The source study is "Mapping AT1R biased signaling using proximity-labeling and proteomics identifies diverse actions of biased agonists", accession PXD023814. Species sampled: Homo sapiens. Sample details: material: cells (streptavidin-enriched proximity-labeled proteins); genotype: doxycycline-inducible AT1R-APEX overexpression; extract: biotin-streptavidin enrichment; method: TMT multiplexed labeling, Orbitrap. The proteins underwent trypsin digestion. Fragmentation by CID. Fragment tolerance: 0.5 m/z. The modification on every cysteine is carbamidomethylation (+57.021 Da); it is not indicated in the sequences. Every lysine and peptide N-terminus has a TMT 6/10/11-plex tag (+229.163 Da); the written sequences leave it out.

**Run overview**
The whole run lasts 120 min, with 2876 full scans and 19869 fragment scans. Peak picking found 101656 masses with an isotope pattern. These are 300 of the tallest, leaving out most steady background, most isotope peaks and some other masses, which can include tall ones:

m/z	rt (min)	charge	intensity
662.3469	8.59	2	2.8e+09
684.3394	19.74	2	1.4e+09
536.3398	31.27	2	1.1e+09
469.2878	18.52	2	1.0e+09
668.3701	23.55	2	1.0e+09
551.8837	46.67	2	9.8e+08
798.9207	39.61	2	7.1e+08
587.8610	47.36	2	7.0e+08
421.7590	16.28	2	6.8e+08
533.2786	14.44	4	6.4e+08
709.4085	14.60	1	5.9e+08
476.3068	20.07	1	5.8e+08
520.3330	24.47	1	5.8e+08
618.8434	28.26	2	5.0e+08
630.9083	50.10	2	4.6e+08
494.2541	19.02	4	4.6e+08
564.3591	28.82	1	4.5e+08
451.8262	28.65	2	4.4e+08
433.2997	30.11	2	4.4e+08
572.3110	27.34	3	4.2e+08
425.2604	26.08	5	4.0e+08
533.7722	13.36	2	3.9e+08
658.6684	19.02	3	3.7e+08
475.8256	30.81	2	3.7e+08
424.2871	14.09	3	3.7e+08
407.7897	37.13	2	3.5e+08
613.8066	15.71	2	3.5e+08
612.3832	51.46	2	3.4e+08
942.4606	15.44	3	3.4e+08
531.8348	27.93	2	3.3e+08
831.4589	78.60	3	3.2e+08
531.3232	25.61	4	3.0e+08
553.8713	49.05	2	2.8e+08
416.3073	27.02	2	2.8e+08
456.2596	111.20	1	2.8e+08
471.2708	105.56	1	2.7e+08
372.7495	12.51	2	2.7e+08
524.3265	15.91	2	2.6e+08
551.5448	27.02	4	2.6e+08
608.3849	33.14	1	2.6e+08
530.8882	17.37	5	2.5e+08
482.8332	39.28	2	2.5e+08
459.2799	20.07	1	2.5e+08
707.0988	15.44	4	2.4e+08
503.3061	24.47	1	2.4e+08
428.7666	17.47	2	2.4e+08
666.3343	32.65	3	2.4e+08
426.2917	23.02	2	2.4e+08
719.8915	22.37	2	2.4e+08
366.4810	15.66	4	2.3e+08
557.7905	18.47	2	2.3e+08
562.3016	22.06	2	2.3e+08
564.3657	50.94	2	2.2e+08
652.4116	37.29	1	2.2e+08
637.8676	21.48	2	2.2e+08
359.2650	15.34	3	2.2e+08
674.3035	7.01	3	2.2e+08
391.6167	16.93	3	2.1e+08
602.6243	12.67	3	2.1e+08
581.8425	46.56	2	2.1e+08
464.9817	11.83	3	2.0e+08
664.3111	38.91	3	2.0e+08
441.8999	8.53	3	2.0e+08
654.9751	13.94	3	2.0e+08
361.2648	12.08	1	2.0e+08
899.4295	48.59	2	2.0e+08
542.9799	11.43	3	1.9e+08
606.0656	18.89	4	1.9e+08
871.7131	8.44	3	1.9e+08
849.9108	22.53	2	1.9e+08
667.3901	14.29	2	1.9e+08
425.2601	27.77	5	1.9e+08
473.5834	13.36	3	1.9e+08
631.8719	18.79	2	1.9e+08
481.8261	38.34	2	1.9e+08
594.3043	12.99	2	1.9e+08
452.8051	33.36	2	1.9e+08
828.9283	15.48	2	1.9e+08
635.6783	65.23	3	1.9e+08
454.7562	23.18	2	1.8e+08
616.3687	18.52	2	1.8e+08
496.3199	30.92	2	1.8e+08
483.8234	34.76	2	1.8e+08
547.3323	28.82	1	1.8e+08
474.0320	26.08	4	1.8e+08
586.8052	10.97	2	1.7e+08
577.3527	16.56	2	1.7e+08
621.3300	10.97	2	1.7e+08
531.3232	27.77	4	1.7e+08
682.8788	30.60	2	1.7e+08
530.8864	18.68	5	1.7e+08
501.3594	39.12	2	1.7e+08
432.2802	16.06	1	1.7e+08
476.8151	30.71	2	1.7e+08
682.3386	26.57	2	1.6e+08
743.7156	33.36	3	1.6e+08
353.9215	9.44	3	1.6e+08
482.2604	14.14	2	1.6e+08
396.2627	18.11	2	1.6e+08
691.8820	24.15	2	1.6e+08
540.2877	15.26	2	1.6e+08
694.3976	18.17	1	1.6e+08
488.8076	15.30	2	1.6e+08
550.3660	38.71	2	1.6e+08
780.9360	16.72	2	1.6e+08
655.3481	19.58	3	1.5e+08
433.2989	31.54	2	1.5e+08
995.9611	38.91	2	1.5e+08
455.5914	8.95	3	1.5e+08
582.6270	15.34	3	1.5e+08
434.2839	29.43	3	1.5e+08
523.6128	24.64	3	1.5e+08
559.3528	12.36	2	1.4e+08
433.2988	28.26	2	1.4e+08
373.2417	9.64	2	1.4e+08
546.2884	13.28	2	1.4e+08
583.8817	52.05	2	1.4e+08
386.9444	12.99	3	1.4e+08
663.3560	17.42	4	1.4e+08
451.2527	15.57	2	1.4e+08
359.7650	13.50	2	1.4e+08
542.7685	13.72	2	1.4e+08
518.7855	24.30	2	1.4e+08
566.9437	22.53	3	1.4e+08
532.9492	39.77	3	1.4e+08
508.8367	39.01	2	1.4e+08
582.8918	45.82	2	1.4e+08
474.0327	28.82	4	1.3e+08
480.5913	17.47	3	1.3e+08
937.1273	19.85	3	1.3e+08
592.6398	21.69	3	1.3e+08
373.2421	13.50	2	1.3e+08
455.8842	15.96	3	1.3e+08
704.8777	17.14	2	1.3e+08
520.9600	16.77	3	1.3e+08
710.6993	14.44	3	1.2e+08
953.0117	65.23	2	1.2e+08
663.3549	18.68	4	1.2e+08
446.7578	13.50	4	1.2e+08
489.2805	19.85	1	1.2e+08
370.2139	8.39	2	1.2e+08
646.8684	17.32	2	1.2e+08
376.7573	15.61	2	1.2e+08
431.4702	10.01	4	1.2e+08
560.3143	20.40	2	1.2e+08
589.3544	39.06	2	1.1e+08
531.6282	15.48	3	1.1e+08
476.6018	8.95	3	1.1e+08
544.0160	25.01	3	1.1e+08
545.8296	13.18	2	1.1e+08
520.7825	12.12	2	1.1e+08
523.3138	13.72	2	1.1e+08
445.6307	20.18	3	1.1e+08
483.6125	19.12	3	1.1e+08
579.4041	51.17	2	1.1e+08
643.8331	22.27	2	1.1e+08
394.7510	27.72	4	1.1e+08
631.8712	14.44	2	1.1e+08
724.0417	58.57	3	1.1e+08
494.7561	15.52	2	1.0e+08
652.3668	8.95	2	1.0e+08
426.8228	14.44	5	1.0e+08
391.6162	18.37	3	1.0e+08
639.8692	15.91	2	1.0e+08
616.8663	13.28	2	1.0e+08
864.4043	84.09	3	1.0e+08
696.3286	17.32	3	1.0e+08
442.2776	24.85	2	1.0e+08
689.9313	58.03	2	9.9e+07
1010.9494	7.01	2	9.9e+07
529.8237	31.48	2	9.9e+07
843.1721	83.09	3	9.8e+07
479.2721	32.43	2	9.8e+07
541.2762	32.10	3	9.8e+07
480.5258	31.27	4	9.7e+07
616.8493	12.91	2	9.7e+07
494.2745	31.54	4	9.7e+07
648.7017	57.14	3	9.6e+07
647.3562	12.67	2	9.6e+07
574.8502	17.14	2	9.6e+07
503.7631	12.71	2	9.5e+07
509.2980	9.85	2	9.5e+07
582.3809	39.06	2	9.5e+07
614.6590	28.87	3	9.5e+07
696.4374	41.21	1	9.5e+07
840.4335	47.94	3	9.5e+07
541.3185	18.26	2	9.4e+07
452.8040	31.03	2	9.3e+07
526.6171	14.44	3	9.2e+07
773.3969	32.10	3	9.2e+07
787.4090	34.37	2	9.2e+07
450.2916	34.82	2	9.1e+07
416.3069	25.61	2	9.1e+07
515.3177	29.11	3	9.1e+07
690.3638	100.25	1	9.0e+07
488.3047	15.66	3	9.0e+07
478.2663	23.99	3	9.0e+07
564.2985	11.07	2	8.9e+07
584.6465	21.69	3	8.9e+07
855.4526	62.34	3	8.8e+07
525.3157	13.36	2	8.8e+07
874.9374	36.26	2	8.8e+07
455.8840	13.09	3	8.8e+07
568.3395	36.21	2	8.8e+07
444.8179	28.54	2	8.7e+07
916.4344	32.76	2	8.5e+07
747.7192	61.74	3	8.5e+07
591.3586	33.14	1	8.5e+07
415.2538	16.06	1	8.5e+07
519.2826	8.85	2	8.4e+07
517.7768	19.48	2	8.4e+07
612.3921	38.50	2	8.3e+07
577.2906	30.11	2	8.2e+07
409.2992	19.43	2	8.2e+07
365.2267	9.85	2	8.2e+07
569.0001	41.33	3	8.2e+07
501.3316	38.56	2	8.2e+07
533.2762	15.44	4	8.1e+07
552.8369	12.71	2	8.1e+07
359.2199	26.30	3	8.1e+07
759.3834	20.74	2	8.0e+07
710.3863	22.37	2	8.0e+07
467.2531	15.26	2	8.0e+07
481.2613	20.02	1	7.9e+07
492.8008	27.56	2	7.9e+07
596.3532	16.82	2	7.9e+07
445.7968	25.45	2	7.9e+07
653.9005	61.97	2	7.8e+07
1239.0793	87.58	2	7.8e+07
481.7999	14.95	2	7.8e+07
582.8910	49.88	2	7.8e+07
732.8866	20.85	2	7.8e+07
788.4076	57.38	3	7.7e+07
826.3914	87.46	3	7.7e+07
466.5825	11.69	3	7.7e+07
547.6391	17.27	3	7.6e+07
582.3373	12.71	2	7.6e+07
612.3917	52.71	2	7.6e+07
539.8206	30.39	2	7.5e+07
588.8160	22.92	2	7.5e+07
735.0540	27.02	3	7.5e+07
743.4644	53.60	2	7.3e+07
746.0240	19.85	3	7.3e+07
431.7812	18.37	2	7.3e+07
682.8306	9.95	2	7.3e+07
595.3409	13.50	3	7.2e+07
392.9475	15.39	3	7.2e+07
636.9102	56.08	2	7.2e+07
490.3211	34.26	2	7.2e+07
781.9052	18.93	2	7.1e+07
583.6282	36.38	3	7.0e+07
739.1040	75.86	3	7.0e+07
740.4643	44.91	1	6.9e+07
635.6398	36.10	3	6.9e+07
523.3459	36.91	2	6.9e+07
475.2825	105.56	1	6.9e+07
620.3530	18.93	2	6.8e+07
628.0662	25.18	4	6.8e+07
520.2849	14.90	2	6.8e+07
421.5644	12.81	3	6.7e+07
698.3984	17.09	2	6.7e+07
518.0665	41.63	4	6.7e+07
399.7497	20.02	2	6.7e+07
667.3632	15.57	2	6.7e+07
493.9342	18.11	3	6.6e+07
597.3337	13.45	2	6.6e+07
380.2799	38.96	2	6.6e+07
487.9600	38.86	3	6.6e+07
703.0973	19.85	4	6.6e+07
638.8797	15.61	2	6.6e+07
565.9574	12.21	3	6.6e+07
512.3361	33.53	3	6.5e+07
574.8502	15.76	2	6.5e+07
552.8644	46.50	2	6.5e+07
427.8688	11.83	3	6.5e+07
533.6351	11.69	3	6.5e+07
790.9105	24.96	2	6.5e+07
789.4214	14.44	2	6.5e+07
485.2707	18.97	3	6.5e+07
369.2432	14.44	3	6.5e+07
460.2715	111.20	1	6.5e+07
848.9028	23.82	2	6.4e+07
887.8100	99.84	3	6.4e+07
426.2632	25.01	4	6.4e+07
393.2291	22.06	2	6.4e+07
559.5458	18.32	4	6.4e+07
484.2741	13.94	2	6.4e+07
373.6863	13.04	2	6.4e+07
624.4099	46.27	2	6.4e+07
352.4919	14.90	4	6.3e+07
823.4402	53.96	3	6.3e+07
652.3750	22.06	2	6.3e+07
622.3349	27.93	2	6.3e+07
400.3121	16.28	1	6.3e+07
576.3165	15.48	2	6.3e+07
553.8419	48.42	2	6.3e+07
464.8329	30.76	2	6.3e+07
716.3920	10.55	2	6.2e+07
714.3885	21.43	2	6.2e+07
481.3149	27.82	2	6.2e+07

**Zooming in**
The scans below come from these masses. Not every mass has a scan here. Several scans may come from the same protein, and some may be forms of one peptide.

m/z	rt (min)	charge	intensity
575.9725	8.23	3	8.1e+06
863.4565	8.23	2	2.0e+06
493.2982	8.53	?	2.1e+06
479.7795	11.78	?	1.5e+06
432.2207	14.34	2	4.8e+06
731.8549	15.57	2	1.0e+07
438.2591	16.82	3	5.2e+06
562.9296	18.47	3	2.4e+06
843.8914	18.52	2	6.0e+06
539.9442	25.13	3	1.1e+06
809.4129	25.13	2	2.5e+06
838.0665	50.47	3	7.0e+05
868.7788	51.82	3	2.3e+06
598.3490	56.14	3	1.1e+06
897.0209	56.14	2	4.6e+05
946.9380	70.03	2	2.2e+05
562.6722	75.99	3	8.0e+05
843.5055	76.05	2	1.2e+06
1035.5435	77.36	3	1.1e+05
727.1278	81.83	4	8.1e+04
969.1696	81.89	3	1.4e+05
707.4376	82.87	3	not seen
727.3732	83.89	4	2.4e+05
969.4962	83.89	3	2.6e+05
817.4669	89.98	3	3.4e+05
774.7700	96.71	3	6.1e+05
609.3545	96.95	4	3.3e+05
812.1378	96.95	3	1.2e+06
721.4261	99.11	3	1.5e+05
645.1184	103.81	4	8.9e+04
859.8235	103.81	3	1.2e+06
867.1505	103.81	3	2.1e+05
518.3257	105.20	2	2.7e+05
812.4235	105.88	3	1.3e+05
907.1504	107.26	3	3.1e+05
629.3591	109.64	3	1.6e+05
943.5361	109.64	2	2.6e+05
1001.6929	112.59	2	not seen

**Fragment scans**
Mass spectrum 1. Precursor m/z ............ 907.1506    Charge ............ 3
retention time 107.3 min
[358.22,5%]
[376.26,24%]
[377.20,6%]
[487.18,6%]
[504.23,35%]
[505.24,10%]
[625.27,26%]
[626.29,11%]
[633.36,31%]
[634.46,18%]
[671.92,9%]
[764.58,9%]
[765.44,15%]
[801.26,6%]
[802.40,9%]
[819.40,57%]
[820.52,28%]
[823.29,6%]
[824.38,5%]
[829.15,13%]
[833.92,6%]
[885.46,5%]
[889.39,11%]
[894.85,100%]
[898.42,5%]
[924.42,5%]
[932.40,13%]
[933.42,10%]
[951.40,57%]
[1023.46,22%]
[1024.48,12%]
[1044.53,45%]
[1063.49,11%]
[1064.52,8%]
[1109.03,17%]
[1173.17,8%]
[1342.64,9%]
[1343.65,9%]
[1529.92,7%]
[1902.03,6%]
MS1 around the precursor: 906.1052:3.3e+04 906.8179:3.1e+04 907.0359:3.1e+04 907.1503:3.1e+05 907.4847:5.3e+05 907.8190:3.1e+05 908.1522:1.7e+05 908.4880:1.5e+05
Ions assigned: 376.26 = y1 | 504.23 = y2 | 633.36 = y3 | 819.40 = y4 | 932.40 = y5 | 1063.49 = y6 | 898.42 = y12^2+ | 625.27 = b4 | 823.29 = b6 | 924.42 = b7 | 1023.46 = b8 | 1342.64 = b11 | 671.92 = b11^2+ | 764.58 = b12^2+ | 829.15 = b13^2+ | 894.85 = b14^2+ | 951.40 = b15^2+ | 1044.53 = b16^2+ | 1109.03 = b17^2+ | 487.18 = y2-17 | 801.26 = y4-18 | 802.40 = y4-17 | 889.39 = y12-18^2+ | 885.46 = b14-18^2+ | 377.20 = y1 M+1 | 505.24 = y2 M+1 | 626.29 = b4 M+1 | 1024.48 = b8 M+1 | 1064.52 = y6 M+1 | 1343.65 = b11 M+1
Call: QGPLPTTVGDFWQMIWEQK
Probability: 99%
From: Tyrosine-protein phosphatase non-receptor type 13 (PTPN13, Q12923)

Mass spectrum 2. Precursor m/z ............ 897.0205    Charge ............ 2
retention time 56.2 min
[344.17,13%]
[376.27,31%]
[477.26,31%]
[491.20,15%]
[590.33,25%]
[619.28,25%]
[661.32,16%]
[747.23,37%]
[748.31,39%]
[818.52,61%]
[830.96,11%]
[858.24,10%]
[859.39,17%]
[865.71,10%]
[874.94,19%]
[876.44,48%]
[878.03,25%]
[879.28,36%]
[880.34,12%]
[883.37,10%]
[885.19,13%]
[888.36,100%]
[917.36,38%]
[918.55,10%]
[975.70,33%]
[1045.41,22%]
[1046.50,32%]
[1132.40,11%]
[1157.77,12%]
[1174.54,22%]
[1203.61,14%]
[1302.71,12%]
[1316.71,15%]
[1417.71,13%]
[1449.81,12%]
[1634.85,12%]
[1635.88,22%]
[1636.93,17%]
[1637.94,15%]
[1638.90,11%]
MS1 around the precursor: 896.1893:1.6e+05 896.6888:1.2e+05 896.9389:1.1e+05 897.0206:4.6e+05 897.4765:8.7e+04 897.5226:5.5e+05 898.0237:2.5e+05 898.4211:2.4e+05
Ions assigned: 376.27 = y1 | 477.26 = y2 | 590.33 = y3 | 661.32 = y4 | 748.31 = y5 | 876.44 = y6 | 975.70 = y7 | 1046.50 = y8 | 1174.54 = y9 | 1302.71 = y10 | 1449.81 = y11 | 344.17 = b1 | 491.20 = b2 | 619.28 = b3 | 747.23 = b4 | 818.52 = b5 | 917.36 = b6 | 1045.41 = b7 | 1132.40 = b8 | 1203.61 = b9 | 1316.71 = b10 | 1417.71 = b11 | 859.39 = y6-17 | 888.36 = p-18^2+ | 918.55 = b6 M+1
Call: NFQQAVQSALTK
Probability: 99%
From: Apoptosis-stimulating of p53 protein 2 (TP53BP2, Q13625)

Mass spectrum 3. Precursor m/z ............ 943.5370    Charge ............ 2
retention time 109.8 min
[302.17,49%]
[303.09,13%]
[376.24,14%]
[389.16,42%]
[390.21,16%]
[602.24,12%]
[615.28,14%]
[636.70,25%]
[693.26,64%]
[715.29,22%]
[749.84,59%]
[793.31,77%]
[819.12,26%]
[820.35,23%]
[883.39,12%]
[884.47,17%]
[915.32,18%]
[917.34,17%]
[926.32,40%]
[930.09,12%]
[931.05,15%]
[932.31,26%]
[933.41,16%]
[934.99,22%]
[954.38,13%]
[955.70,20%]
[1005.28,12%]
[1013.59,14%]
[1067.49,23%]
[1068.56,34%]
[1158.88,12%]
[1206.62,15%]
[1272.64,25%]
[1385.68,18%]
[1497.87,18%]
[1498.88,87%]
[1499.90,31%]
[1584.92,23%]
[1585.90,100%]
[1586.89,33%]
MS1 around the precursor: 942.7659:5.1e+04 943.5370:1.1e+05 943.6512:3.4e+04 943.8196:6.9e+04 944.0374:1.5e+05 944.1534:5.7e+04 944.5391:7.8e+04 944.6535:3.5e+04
Ions assigned: 302.17 = y2 | 389.16 = y3 | 615.28 = y5 | 819.12 = y7 | 932.31 = y8 | 715.29 = b5 | 883.39 = b7 | 954.38 = b8 | 1067.49 = b9 | 1497.87 = b13 | 1584.92 = b14 | 933.41 = y8 M+1
Call: VSLADPAALGFIISPW
Probability: 90%
From: Tyrosine-protein phosphatase non-receptor type 13 (PTPN13, Q12923)

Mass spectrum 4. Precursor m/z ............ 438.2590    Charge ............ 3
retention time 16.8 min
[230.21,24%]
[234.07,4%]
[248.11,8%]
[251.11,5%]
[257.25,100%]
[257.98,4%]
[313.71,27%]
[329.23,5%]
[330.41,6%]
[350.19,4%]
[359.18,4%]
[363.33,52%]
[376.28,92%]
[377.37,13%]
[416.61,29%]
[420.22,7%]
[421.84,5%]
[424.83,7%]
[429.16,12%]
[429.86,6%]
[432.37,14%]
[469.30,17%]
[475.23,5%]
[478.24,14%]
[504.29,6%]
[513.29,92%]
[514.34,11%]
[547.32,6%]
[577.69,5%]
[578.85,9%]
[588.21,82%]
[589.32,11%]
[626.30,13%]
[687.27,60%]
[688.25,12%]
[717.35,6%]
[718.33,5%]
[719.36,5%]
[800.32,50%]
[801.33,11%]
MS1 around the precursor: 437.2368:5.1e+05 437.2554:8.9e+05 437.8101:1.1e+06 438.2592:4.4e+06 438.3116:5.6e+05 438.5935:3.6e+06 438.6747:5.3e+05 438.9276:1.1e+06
Ions assigned: 376.28 = y1 | 513.29 = y2 | 257.25 = y2^2+ | 626.30 = y3 | 313.71 = y3^2+ | 363.33 = y4^2+ | 478.24 = y6^2+ | 588.21 = b3 | 687.27 = b4 | 800.32 = b5 | 469.30 = b6^2+ | 432.37 = p-18^3+ | 377.37 = y1 M+1 | 514.34 = y2 M+1 | 589.32 = b3 M+1 | 688.25 = b4 M+1 | 801.33 = b5 M+1
Call: ENDVLHK
Probability: 99%
From: Tyrosine-protein phosphatase non-receptor type 13 (PTPN13, Q12923)

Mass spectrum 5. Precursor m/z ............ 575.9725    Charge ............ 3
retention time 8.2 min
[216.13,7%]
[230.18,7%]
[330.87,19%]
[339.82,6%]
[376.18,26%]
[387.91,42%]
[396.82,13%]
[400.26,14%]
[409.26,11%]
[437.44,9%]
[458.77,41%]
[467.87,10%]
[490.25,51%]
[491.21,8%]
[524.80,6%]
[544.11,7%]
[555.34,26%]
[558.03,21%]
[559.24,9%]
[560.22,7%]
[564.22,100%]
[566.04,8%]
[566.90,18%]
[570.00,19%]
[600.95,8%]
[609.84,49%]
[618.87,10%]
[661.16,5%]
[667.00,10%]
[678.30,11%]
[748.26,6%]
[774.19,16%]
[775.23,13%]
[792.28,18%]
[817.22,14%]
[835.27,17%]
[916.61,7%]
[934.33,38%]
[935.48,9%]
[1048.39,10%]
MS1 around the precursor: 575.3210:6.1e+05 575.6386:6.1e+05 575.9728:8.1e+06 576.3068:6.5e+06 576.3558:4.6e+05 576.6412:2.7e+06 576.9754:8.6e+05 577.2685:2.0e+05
Ions assigned: 376.18 = y1 | 490.25 = y2 | 678.30 = y4 | 339.82 = y4^2+ | 792.28 = y5 | 396.82 = y5^2+ | 661.16 = b4 | 748.26 = b5 | 835.27 = b6 | 934.33 = b7 | 467.87 = b7^2+ | 1048.39 = b8 | 618.87 = b10^2+ | 409.26 = b6-18^2+ | 458.77 = b7-18^2+ | 609.84 = b10-18^2+ | 667.00 = b11-18^2+ | 570.00 = p-18^3+ | 491.21 = y2 M+1 | 935.48 = b7 M+1
Call: QESSSSVNTSNK
Probability: 99%
From: Tyrosine-protein phosphatase non-receptor type 13 (PTPN13, Q12923)

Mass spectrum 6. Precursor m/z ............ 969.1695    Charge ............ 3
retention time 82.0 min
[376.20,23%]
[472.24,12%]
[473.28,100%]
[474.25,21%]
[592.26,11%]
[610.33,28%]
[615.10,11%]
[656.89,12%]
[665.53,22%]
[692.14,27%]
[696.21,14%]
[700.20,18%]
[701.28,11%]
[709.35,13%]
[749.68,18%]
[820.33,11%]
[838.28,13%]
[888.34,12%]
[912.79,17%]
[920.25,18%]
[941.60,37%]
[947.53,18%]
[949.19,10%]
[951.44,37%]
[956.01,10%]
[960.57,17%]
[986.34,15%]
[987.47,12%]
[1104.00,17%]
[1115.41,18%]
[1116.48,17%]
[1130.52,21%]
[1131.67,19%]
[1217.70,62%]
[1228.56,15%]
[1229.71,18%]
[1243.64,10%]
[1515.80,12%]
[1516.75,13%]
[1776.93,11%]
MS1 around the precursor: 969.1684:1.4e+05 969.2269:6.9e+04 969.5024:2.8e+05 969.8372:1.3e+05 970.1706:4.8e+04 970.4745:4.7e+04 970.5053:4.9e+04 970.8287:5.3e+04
Ions assigned: 376.20 = y1 | 473.28 = y2 | 610.33 = y3 | 709.35 = y4 | 838.28 = y5 | 1130.52 = y7 | 1243.64 = y8 | 960.57 = y14^2+ | 1104.00 = y17^2+ | 1217.70 = y19^2+ | 472.24 = b2 | 700.20 = b4 | 986.34 = b7 | 1115.41 = b8 | 1228.56 = b9 | 665.53 = b10^2+ | 1515.80 = b12 | 888.34 = b14^2+ | 592.26 = y3-18 | 820.33 = y5-18 | 951.44 = y14-18^2+ | 474.25 = y2 M+1 | 701.28 = b4 M+1 | 987.47 = b7 M+1 | 1131.67 = y7 M+1 | 1516.75 = b12 M+1
Call: IEIDNGDELTADFLYEEVHPK
Probability: 99%
From: Twinfilin-1 (TWF1, Q12792)

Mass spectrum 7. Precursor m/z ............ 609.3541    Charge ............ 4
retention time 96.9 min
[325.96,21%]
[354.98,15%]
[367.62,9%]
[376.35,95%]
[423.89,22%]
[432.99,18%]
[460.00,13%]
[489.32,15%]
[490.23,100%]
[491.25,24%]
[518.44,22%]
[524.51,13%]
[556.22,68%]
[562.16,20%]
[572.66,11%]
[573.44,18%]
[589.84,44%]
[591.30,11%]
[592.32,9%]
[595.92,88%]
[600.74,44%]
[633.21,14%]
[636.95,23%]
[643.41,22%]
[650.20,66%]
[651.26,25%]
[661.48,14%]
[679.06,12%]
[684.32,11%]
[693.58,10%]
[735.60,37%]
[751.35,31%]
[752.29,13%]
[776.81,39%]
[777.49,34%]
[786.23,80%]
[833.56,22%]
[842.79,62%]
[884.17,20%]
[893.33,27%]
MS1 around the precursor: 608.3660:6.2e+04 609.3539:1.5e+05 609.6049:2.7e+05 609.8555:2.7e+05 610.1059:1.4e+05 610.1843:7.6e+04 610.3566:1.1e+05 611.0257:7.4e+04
Ions assigned: 376.35 = y1 | 490.23 = y2 | 650.20 = y3 | 751.35 = y4 | 684.32 = b4 | 460.00 = b6^2+ | 572.66 = b8^2+ | 679.06 = b10^2+ | 735.60 = b11^2+ | 786.23 = b12^2+ | 842.79 = b13^2+ | 893.33 = b14^2+ | 633.21 = y3-17 | 833.56 = b13-18^2+ | 884.17 = b14-18^2+ | 491.25 = y2 M+1 | 651.26 = y3 M+1 | 752.29 = y4 M+1
Call: IPMLPHLLPDITLTCNK
Probability: 99%
From: Tyrosine-protein phosphatase non-receptor type 13 (PTPN13, Q12923)

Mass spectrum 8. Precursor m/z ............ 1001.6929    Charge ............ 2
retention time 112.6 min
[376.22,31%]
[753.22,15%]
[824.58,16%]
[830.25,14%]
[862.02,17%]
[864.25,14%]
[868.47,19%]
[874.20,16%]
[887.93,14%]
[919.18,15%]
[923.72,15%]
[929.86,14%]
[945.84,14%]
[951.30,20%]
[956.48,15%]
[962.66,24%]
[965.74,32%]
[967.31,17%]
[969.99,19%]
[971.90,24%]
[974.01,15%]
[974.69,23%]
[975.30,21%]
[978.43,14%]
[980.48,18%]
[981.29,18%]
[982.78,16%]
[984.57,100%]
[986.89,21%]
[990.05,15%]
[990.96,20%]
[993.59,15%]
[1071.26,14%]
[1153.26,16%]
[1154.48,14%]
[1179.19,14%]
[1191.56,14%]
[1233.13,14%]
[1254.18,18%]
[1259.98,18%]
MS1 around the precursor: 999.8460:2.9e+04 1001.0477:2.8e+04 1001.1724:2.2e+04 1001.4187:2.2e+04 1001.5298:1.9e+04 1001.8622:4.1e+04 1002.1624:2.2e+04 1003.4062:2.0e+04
Ions assigned: none made
Call: not identified

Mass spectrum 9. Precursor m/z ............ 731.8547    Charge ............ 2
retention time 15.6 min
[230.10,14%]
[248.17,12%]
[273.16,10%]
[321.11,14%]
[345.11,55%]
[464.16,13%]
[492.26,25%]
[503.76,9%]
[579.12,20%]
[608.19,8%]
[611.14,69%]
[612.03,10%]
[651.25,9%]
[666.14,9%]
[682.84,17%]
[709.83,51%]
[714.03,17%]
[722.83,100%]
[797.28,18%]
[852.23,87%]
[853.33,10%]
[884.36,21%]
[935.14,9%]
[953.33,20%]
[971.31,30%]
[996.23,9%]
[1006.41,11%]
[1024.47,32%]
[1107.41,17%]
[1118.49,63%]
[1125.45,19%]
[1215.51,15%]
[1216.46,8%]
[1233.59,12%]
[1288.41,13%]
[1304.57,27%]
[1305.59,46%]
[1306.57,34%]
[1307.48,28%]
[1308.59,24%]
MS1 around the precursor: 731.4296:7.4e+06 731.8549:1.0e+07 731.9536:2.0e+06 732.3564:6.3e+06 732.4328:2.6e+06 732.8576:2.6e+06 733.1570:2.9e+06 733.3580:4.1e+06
Ions assigned: 611.14 = y5 | 797.28 = y7 | 884.36 = y8 | 971.31 = y9 | 1118.49 = y10 | 345.11 = b1 | 492.26 = b2 | 579.12 = b3 | 666.14 = b4 | 852.23 = b6 | 953.33 = b7 | 1024.47 = b8 | 1125.45 = b9 | 1288.41 = b10 | 321.11 = y2-17 | 1006.41 = b8-18 | 1107.41 = b9-18 | 464.16 = a2 | 722.83 = p-18^2+ | 612.03 = y5 M+1 | 853.33 = b6 M+1
Call: DFSSGETATYR
Probability: 99%
From: Tyrosine-protein phosphatase non-receptor type 13 (PTPN13, Q12923)

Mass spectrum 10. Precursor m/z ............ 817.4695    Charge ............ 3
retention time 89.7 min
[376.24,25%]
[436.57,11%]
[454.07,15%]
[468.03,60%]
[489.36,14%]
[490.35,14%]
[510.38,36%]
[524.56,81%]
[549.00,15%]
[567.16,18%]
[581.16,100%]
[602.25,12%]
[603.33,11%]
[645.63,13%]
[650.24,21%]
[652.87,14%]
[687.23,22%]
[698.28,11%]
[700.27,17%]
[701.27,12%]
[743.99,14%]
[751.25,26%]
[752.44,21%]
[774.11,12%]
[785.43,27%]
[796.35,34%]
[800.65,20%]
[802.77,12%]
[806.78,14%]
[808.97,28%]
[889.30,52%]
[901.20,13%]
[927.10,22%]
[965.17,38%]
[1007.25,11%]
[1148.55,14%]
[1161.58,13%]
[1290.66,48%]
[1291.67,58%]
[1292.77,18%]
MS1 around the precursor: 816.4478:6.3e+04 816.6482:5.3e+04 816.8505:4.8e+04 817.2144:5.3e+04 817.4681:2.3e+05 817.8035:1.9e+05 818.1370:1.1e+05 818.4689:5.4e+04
Against scan 7, this peptide measures about 16.00 Da heavier. The peaks in common include scan 7's y1, y3 and y4. Shifted by that mass, divided by the ion's charge: that scan's b4 to 700.27, b6^2+ to 468.03, b10^2+ to 687.23, b14^2+ to 901.20.
Ions assigned: 376.24 = y1 | 650.24 = y3 | 751.25 = y4 | 965.17 = y6 | 1290.66 = y9 | 645.63 = y9^2+ | 700.27 = b4 | 468.03 = b6^2+ | 524.56 = b7^2+ | 581.16 = b8^2+ | 687.23 = b10^2+ | 901.20 = b14^2+
Call: IPM(ox)LPHLLPDITLTCNK
Probability: 99%
From: Tyrosine-protein phosphatase non-receptor type 13 (PTPN13, Q12923)

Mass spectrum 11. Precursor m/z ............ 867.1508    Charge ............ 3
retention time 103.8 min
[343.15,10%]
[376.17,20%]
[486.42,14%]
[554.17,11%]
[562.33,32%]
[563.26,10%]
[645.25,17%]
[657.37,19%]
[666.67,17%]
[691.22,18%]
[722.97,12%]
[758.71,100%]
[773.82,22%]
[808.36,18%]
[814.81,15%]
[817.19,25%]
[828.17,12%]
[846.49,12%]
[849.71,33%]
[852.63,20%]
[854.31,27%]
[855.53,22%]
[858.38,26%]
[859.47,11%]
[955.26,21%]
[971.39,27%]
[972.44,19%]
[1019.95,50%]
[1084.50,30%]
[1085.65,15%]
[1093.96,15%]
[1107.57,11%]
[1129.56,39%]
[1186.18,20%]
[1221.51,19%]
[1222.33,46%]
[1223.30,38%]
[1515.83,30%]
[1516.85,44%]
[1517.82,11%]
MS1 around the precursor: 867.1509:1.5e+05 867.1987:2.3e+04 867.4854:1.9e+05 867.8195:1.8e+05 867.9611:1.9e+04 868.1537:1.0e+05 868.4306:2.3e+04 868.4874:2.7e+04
Ions assigned: none made
Call: none found

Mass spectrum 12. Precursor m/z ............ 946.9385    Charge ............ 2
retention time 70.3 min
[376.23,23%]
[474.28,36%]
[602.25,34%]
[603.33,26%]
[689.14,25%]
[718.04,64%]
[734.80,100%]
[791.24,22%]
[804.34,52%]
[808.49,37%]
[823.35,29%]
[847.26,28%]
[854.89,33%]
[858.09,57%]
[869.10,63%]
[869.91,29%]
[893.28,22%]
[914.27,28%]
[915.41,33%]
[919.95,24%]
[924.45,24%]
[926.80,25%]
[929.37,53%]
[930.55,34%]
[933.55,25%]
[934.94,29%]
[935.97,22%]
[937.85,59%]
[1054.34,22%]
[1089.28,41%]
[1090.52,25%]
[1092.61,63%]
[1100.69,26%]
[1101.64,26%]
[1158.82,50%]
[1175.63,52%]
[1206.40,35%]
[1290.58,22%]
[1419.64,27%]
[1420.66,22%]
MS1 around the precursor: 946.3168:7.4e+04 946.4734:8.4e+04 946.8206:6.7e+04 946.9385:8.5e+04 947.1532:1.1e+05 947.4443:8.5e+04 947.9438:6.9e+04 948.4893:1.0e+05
Ions assigned: 804.34 = y5 | 933.55 = y6 | 1175.63 = y8 | 1290.58 = y9 | 1419.64 = y10 | 474.28 = b2 | 847.26 = b5 | 1089.28 = b7 | 937.85 = p-18^2+ | 1420.66 = y10 M+1
Call: EDEDEIEWWWAR
Probability: 99%
From: Apoptosis-stimulating of p53 protein 2 (TP53BP2, Q13625)

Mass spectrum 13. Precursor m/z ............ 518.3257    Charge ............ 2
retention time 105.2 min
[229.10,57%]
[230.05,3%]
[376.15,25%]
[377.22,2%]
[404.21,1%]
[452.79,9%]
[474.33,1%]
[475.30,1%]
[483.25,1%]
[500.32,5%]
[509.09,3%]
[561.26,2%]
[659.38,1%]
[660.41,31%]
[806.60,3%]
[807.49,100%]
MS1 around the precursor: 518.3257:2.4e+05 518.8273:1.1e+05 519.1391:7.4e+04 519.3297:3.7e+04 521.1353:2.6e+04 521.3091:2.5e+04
Ions assigned: 229.10 = y2 | 376.15 = y3 | 475.30 = y4 | 659.38 = y6 | 377.22 = b1 | 561.26 = b3 | 660.41 = b4 | 807.49 = b5
Call: FALVFPL
Probability: 99%
From: Succinate dehydrogenase cytochrome b560 subunit, mitochondrial (SDHC, Q99643)

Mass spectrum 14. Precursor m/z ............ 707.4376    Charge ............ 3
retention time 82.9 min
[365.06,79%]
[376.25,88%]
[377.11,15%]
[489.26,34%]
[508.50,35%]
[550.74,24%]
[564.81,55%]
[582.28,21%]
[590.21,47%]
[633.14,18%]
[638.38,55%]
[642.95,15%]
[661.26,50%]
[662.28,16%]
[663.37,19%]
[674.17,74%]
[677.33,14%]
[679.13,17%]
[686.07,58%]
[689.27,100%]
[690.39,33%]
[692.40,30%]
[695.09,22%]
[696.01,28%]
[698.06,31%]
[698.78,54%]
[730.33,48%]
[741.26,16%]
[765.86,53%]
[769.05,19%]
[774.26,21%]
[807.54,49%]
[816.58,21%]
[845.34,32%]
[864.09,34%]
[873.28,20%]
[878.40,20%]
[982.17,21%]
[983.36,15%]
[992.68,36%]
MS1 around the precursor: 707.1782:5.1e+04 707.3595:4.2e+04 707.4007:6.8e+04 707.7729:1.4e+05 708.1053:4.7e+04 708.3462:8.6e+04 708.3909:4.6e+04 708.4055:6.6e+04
Ions assigned: 376.25 = y1 | 489.26 = y2 | 590.21 = y3 | 661.26 = y4 | 774.26 = y5 | 845.34 = y6 | 741.26 = b5 | 878.40 = b6 | 508.50 = b7^2+ | 564.81 = b8^2+ | 638.38 = b9^2+ | 674.17 = b10^2+ | 730.33 = b11^2+ | 765.86 = b12^2+ | 816.58 = b13^2+ | 873.28 = b14^2+ | 582.28 = b14^3+ | 377.11 = y1 M+1 | 662.28 = y4 M+1
Call: IGLVEHHLFALATLK
Probability: 99%
From: Tyrosine-protein phosphatase non-receptor type 13 (PTPN13, Q12923)

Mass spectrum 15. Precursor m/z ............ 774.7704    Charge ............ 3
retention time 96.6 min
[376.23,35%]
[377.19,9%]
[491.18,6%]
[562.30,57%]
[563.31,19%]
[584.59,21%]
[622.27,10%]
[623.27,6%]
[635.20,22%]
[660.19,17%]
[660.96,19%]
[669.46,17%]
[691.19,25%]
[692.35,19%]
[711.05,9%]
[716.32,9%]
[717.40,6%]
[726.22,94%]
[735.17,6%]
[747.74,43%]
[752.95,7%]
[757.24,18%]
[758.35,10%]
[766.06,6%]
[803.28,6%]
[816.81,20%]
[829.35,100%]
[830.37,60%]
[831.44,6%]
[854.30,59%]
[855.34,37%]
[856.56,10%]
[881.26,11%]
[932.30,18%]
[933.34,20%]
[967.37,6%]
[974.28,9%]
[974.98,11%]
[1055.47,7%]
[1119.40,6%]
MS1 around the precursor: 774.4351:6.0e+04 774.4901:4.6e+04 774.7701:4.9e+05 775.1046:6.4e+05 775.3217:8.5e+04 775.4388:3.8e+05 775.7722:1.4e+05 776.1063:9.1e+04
Ions assigned: 376.23 = y1 | 562.30 = y2 | 691.19 = y3 | 854.30 = y4 | 967.37 = y5 | 747.74 = y10^2+ | 716.32 = b4 | 829.35 = b5 | 584.59 = b8^2+ | 735.17 = b11^2+ | 816.81 = b12^2+ | 881.26 = b13^2+ | 974.28 = b14^2+ | 669.46 = b10-18^2+ | 635.20 = y8^2+ or b9^2+ | 377.19 = y1 M+1 | 563.31 = y2 M+1 | 830.37 = b5 M+1 | 855.34 = y4 M+1
Call: CVNLIPQITSIYEWK
Probability: 99%
From: Protein CutA (CUTA, O60888)

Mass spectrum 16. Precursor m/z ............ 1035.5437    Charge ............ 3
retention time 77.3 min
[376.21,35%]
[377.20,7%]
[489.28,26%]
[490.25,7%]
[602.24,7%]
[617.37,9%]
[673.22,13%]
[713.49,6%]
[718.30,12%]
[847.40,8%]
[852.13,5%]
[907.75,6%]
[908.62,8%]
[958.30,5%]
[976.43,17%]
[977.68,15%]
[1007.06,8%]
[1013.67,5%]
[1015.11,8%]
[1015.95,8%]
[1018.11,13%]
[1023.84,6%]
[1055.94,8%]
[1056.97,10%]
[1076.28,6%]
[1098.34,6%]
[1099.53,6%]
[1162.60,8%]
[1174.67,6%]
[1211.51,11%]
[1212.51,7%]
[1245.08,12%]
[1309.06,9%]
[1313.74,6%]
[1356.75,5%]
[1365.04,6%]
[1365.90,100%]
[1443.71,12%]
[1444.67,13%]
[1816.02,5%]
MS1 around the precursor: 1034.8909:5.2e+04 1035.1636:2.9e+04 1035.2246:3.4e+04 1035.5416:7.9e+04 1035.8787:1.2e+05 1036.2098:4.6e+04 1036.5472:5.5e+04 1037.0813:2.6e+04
Ions assigned: 376.21 = y1 | 489.28 = y2 | 617.37 = y3 | 718.30 = y4 | 847.40 = y5 | 976.43 = y6 | 1162.60 = y8 | 602.24 = b4 | 673.22 = b5 | 1098.34 = b9 | 1211.51 = b10 | 1443.71 = b12 | 907.75 = b15^2+ | 1245.08 = b21^2+ | 1309.06 = b22^2+ | 1365.04 = b23^2+ | 713.49 = b12-18^2+ | 1055.94 = b18-18^2+ | 377.20 = y1 M+1 | 490.25 = y2 M+1 | 1099.53 = b9 M+1 | 1212.51 = b10 M+1 | 1444.67 = b12 M+1
Call: GEGEAPQSLLTMEEIQSVEETQIK
Probability: 99%
From: Beta-adrenergic receptor kinase 1 (GRK2, P25098)

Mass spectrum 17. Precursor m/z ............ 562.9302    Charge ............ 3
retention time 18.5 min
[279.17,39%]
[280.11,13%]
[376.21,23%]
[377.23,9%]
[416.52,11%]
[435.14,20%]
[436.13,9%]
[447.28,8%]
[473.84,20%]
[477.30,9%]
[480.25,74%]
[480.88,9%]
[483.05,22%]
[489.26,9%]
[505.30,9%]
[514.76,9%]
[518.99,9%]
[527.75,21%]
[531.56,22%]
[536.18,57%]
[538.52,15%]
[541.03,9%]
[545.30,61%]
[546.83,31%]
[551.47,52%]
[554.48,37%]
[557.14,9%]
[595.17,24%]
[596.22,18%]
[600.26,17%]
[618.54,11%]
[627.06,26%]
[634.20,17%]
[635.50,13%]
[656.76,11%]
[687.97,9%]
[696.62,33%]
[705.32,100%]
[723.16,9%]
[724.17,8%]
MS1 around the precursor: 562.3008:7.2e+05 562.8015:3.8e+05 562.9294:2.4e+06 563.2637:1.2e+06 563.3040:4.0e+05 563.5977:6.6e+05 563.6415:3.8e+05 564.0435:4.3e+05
Ions assigned: 279.17 = y2 | 435.14 = y3 | 595.17 = y4 | 723.16 = y5 | 505.30 = b2 | 634.20 = b3 | 546.83 = b7^2+ | 705.32 = b9^2+ | 557.14 = p-18^3+
Call: QFETNDQCRPY
Probability: 99%
From: Sulfate transporter (SLC26A2, P50443)

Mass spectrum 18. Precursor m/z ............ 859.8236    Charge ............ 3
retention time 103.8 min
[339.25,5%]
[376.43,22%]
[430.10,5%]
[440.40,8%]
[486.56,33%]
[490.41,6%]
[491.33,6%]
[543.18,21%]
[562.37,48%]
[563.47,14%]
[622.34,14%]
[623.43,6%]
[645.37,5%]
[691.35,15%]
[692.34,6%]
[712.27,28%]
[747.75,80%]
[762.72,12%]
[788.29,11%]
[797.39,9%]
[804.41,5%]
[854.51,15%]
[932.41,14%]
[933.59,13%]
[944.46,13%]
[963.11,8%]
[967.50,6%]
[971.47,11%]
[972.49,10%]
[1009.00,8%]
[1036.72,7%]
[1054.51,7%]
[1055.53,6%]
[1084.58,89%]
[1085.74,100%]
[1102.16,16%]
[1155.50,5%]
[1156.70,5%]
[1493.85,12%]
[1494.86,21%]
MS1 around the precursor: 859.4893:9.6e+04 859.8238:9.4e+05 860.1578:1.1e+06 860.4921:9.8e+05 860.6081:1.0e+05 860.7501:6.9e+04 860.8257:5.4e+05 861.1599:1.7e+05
Relative to scan 15, the neutral mass is about 255.16 Da heavier. Recurring here: scan 15's y1, y2, y3, y4, y5 and y10^2+. Shifted by that mass, divided by the ion's charge: scan 15's b4 to 971.47 (b7 here), b5 to 1084.58 (b8 here), b8^2+ to 712.27 (b11^2+ here), b12^2+ to 944.46 (b15^2+ here), b13^2+ to 1009.00 (b16^2+ here).
Ions assigned: 376.43 = y1 | 562.37 = y2 | 691.35 = y3 | 854.51 = y4 | 967.50 = y5 | 1054.51 = y6 | 1155.50 = y7 | 1493.85 = y10 | 747.75 = y10^2+ | 804.41 = y11^2+ | 645.37 = b4 | 971.47 = b7 | 486.56 = b7^2+ | 1084.58 = b8 | 543.18 = b8^2+ | 712.27 = b11^2+ | 762.72 = b12^2+ | 944.46 = b15^2+ | 1009.00 = b16^2+ | 1036.72 = y6-18 | 797.39 = b13-18^2+ or b13-17^2+ | 563.47 = y2 M+1 | 692.34 = y3 M+1
Call: LAACVNLIPQITSIYEWK
Probability: 99%
From: Protein CutA (CUTA, O60888)

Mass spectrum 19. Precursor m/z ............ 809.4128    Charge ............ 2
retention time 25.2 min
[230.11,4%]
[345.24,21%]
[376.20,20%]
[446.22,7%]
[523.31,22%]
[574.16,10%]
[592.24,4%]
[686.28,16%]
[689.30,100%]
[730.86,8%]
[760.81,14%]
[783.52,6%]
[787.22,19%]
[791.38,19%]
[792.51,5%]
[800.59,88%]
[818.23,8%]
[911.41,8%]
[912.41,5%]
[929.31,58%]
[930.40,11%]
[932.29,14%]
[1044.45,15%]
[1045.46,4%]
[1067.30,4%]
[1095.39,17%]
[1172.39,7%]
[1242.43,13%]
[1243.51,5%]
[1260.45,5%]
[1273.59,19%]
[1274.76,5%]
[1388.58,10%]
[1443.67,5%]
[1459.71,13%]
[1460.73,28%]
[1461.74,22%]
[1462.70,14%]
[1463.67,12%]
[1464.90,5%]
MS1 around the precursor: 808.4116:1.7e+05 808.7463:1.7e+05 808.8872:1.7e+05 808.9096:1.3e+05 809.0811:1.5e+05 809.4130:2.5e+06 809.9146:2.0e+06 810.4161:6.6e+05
Ions assigned: 376.20 = y1 | 523.31 = y2 | 686.28 = y3 | 929.31 = y5 | 1044.45 = y6 | 1172.39 = y7 | 1273.59 = y8 | 345.24 = b1 | 446.22 = b2 | 574.16 = b3 | 689.30 = b4 | 818.23 = b5 | 932.29 = b6 | 1095.39 = b7 | 1242.43 = b8 | 911.41 = y5-18 | 800.59 = p-18^2+ | 930.40 = y5 M+1 | 1045.46 = y6 M+1 | 1243.51 = b8 M+1 | 1274.76 = y8 M+1
Call: DTQDENYFK
Probability: 99%
From: Tyrosine-protein phosphatase non-receptor type 13 (PTPN13, Q12923)

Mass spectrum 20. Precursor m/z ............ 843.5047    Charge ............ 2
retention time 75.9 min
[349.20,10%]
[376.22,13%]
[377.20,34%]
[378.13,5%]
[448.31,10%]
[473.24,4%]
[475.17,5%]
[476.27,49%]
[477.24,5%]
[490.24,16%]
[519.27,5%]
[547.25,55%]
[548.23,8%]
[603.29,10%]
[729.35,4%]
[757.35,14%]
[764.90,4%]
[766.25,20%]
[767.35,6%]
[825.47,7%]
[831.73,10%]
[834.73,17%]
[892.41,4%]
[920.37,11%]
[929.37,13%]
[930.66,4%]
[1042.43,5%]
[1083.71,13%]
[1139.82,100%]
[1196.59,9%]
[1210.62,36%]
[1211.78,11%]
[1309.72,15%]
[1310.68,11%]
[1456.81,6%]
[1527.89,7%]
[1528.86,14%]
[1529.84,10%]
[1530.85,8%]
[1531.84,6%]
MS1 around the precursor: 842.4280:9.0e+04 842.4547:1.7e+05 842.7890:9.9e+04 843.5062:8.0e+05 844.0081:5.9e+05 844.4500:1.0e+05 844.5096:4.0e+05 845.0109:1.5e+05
Ions assigned: 376.22 = y1 | 490.24 = y2 | 603.29 = y3 | 766.25 = y4 | 929.37 = y5 | 1042.43 = y6 | 1139.82 = y7 | 1210.62 = y8 | 1309.72 = y9 | 377.20 = b1 | 476.27 = b2 | 547.25 = b3 | 757.35 = b5 | 920.37 = b6 | 1083.71 = b7 | 1196.59 = b8 | 1310.68 = b9 | 473.24 = y2-17 | 349.20 = a1 | 448.31 = a2 | 519.27 = a3 | 729.35 = a5 | 892.41 = a6 | 834.73 = p-18^2+ | 378.13 = b1 M+1 | 477.24 = b2 M+1 | 548.23 = b3 M+1 | 767.35 = y4 M+1 | 1211.78 = y8 M+1
Call: FVAPLYYINK
Probability: 99%
From: Sulfate transporter (SLC26A2, P50443)

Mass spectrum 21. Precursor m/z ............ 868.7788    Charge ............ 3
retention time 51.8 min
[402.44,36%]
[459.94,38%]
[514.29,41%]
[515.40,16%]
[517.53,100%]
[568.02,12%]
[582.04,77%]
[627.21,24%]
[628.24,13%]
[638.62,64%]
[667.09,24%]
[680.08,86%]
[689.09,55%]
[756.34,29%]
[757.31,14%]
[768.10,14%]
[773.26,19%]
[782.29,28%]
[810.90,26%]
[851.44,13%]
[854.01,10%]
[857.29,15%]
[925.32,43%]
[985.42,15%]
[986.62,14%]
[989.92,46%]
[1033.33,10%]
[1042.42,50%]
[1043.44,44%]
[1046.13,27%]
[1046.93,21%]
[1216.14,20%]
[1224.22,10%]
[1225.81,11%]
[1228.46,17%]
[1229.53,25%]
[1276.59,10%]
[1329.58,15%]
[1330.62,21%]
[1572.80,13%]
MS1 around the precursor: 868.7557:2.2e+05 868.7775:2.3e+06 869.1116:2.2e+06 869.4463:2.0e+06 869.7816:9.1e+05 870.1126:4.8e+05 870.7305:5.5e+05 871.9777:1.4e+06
Ions assigned: 514.29 = y4 | 627.21 = y5 | 756.34 = y6 | 985.42 = y8 | 1042.42 = y9 | 1228.46 = y10 | 1329.58 = y11 | 402.44 = b3^2+ | 459.94 = b4^2+ | 1033.33 = b5 | 517.53 = b5^2+ | 582.04 = b6^2+ | 638.62 = b7^2+ | 689.09 = b8^2+ | 782.29 = b9^2+ | 810.90 = b10^2+ | 925.32 = b12^2+ | 989.92 = b13^2+ | 1046.13 = b14^2+ | 773.26 = b9-18^2+ or b9-17^2+ | 515.40 = y4 M+1 | 628.24 = y5 M+1 | 757.31 = y6 M+1
Call: KTDDDEITWGNDELPIER
Probability: 99%
From: Tyrosine-protein phosphatase non-receptor type 13 (PTPN13, Q12923)

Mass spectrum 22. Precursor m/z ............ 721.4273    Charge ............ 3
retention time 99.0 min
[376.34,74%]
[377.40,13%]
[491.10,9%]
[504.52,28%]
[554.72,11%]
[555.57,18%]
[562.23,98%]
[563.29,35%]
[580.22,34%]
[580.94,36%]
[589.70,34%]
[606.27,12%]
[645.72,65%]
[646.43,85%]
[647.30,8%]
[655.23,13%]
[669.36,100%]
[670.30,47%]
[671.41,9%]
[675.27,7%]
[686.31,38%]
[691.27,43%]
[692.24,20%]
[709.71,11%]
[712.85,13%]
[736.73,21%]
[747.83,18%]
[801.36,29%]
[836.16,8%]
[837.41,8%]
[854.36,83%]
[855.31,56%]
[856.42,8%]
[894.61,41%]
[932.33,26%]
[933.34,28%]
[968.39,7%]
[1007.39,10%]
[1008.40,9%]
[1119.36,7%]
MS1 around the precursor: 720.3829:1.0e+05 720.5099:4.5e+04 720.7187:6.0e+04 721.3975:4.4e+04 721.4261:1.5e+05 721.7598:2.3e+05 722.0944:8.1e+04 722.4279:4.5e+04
Relative to scan 15, this peptide measures about 160.03 Da lighter. Recurring here: that scan's y1, y2, y3, y4 and y10^2+. Shifted by that mass, divided by the ion's charge: scan 15's b5 to 669.36 (b4 here), b8^2+ to 504.52 (b7^2+ here), b11^2+ to 655.23 (b10^2+ here), b12^2+ to 736.73 (b11^2+ here), b13^2+ to 801.36 (b12^2+ here).
Ions assigned: 376.34 = y1 | 562.23 = y2 | 691.27 = y3 | 854.36 = y4 | 747.83 = y10^2+ | 669.36 = b4 | 504.52 = b7^2+ | 554.72 = b8^2+ | 655.23 = b10^2+ | 736.73 = b11^2+ | 801.36 = b12^2+ | 645.72 = b10-18^2+ | 377.40 = y1 M+1 | 563.29 = y2 M+1 | 670.30 = b4 M+1 | 692.24 = y3 M+1 | 855.31 = y4 M+1
Call: VNLIPQITSIYEWK
Probability: 99%
From: Protein CutA (CUTA, O60888)

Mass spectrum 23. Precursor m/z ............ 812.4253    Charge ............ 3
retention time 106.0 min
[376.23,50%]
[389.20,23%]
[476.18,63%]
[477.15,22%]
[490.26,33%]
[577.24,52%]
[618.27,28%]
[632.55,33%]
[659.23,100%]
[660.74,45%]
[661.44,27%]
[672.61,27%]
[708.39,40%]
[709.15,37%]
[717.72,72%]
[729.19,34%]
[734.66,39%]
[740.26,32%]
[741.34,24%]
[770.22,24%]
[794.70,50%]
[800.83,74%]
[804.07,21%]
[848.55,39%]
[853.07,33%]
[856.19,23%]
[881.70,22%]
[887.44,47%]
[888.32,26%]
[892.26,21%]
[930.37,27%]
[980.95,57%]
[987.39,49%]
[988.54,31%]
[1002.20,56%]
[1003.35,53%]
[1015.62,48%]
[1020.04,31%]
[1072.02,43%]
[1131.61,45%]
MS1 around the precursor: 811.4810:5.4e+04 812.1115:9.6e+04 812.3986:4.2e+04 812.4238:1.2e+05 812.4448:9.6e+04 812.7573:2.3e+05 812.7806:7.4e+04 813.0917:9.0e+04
Ions assigned: 389.20 = y3 | 476.18 = y4 | 577.24 = y5 | 740.26 = y6 | 887.44 = y7 | 987.39 = b7 | 632.55 = b9^2+ | 660.74 = b10^2+ | 717.72 = b11^2+ | 848.55 = b13^2+ | 980.95 = b15^2+ | 708.39 = b11-18^2+ | 477.15 = y4 M+1 | 888.32 = y7 M+1 | 988.54 = b7 M+1
Call: SLEIDSLFEGIDFYTSITR
Probability: 99%
From: Heat shock 70 kDa protein 1A (HSPA1A, P0DMV8)

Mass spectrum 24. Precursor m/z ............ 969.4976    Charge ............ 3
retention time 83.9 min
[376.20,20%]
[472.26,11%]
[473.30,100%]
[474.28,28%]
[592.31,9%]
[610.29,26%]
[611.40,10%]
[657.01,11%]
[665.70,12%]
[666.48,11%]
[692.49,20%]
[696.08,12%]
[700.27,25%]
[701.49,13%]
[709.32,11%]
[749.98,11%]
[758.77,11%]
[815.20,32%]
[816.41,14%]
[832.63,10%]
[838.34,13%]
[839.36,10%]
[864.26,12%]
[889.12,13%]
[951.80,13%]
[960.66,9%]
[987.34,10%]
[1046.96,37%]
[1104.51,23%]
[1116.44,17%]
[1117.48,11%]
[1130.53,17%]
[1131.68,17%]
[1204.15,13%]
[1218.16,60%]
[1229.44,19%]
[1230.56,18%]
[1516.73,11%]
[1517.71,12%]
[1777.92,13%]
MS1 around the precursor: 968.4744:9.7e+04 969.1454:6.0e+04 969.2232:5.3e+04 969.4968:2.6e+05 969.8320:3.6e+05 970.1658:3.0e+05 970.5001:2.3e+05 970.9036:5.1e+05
Relative to scan 6, the neutral mass is about 0.98 Da heavier. Shared peaks include scan 6's y1, y2, y3, y4, y5, y7, y14^2+ and y19^2+.
Ions assigned: 376.20 = y1 | 473.30 = y2 | 610.29 = y3 | 709.32 = y4 | 838.34 = y5 | 1130.53 = y7 | 696.08 = y9^2+ | 960.66 = y14^2+ | 1046.96 = y16^2+ | 1104.51 = y17^2+ | 1218.16 = y19^2+ | 472.26 = b2 | 700.27 = b4 | 815.20 = b5 | 987.34 = b7 | 1116.44 = b8 | 1229.44 = b9 | 665.70 = b10^2+ | 1516.73 = b12 | 758.77 = b12^2+ | 832.63 = b13^2+ | 889.12 = b14^2+ | 592.31 = y3-18 | 657.01 = b10-18^2+ | 749.98 = b12-18^2+ | 474.28 = y2 M+1 | 611.40 = y3 M+1 | 1117.48 = b8 M+1 | 1230.56 = b9 M+1 | 1517.71 = b12 M+1
Call: IEIDN(deam)GDELTADFLYEEVHPK
Probability: 98%
From: Twinfilin-1 (TWF1, Q12792)

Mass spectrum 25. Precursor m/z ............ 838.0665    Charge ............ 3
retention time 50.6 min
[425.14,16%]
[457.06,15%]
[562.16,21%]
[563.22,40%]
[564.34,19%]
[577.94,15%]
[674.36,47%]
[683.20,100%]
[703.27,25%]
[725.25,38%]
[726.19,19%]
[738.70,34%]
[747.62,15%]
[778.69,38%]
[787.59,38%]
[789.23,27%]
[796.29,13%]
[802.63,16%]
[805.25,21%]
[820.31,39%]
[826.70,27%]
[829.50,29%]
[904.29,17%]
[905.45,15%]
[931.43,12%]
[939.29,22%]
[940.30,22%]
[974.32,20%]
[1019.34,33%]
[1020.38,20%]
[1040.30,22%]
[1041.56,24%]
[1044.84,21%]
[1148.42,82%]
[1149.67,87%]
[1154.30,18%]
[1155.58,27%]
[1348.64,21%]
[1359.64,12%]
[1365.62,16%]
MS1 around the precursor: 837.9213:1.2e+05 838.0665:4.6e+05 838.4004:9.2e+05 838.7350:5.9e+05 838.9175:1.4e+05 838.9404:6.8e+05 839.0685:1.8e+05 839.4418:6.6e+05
Ions assigned: 425.14 = y3 | 562.16 = y4 | 725.25 = y5 | 939.29 = y7 | 1040.30 = y8 | 1154.30 = y9 | 577.94 = y9^2+ | 683.20 = y11^2+ | 747.62 = y12^2+ | 805.25 = y13^2+ | 563.22 = b3 | 789.23 = b5 | 904.29 = b6 | 1019.34 = b7 | 1148.42 = b8 | 787.59 = b12^2+ | 1044.84 = b16^2+ | 796.29 = y13-17^2+ or y13-18^2+ | 564.34 = b3 M+1 | 726.19 = y5 M+1 | 1020.38 = b7 M+1
Call: VSFPEDDEPLNTVDYHYSR
Probability: 99%
From: Semaphorin-6D (SEMA6D, Q8NFY4)

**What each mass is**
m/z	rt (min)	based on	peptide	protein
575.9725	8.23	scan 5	QESSSSVNTSNK	PTPN13
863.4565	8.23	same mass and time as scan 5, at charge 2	QESSSSVNTSNK	PTPN13
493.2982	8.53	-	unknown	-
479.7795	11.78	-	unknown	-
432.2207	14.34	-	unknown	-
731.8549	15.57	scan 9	DFSSGETATYR	PTPN13
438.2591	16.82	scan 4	ENDVLHK	PTPN13
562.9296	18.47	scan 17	QFETNDQCRPY	SLC26A2
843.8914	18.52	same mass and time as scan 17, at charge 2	QFETNDQCRPY	SLC26A2
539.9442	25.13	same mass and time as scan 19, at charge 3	DTQDENYFK	PTPN13
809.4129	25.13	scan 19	DTQDENYFK	PTPN13
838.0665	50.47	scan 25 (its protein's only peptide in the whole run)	VSFPEDDEPLNTVDYHYSR	SEMA6D (rests on one peptide)
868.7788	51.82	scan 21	KTDDDEITWGNDELPIER	PTPN13
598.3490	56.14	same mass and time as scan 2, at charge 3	NFQQAVQSALTK	TP53BP2
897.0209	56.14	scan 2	NFQQAVQSALTK	TP53BP2
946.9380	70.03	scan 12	EDEDEIEWWWAR	TP53BP2
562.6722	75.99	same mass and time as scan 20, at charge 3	FVAPLYYINK	SLC26A2
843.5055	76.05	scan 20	FVAPLYYINK	SLC26A2
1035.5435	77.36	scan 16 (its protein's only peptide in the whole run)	GEGEAPQSLLTMEEIQSVEETQIK	GRK2 (rests on one peptide)
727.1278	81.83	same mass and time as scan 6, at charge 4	IEIDNGDELTADFLYEEVHPK	TWF1
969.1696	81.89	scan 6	IEIDNGDELTADFLYEEVHPK	TWF1
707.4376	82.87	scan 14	IGLVEHHLFALATLK	PTPN13
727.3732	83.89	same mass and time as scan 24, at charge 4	IEIDN(deam)GDELTADFLYEEVHPK	TWF1
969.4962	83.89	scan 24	IEIDN(deam)GDELTADFLYEEVHPK	TWF1
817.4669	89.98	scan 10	IPM(ox)LPHLLPDITLTCNK	PTPN13
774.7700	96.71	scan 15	CVNLIPQITSIYEWK	CUTA
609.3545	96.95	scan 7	IPMLPHLLPDITLTCNK	PTPN13
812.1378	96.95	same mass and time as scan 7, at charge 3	IPMLPHLLPDITLTCNK	PTPN13
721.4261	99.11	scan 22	VNLIPQITSIYEWK	CUTA
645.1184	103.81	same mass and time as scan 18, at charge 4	LAACVNLIPQITSIYEWK	CUTA
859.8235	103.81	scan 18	LAACVNLIPQITSIYEWK	CUTA
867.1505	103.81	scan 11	unknown	-
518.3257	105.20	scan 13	FALVFPL	SDHC
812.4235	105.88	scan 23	SLEIDSLFEGIDFYTSITR	HSPA1A
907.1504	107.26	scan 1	QGPLPTTVGDFWQMIWEQK	PTPN13
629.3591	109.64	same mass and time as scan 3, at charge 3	VSLADPAALGFIISPW	PTPN13
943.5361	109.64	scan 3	VSLADPAALGFIISPW	PTPN13
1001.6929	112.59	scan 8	unknown	-

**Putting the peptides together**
- Scans 1, 3, 4, 5, 7, 9, 10, 14, 19 and 21: 9 peptides of Tyrosine-protein phosphatase non-receptor type 13 (PTPN13, Q12923). These scans cover residues 39-54, 248-256, 312-322, 605-619, 1073-1079, 1339-1350, 1874-1890, 2143-2160 and 2283-2301 of its 2485 residues.
- Scans 2 and 12: 2 peptides of Apoptosis-stimulating of p53 protein 2 (TP53BP2, Q13625). These scans cover residues 622-633 and 1090-1101 of its 1128 residues.
- Scans 15, 18 and 22: 3 peptides of Protein CutA (CUTA, O60888). These scans cover residues 93-110 of its 179 residues.
- Scans 17 and 20: 2 peptides of Sulfate transporter (SLC26A2, P50443). These scans cover residues 41-51 and 583-592 of its 739 residues.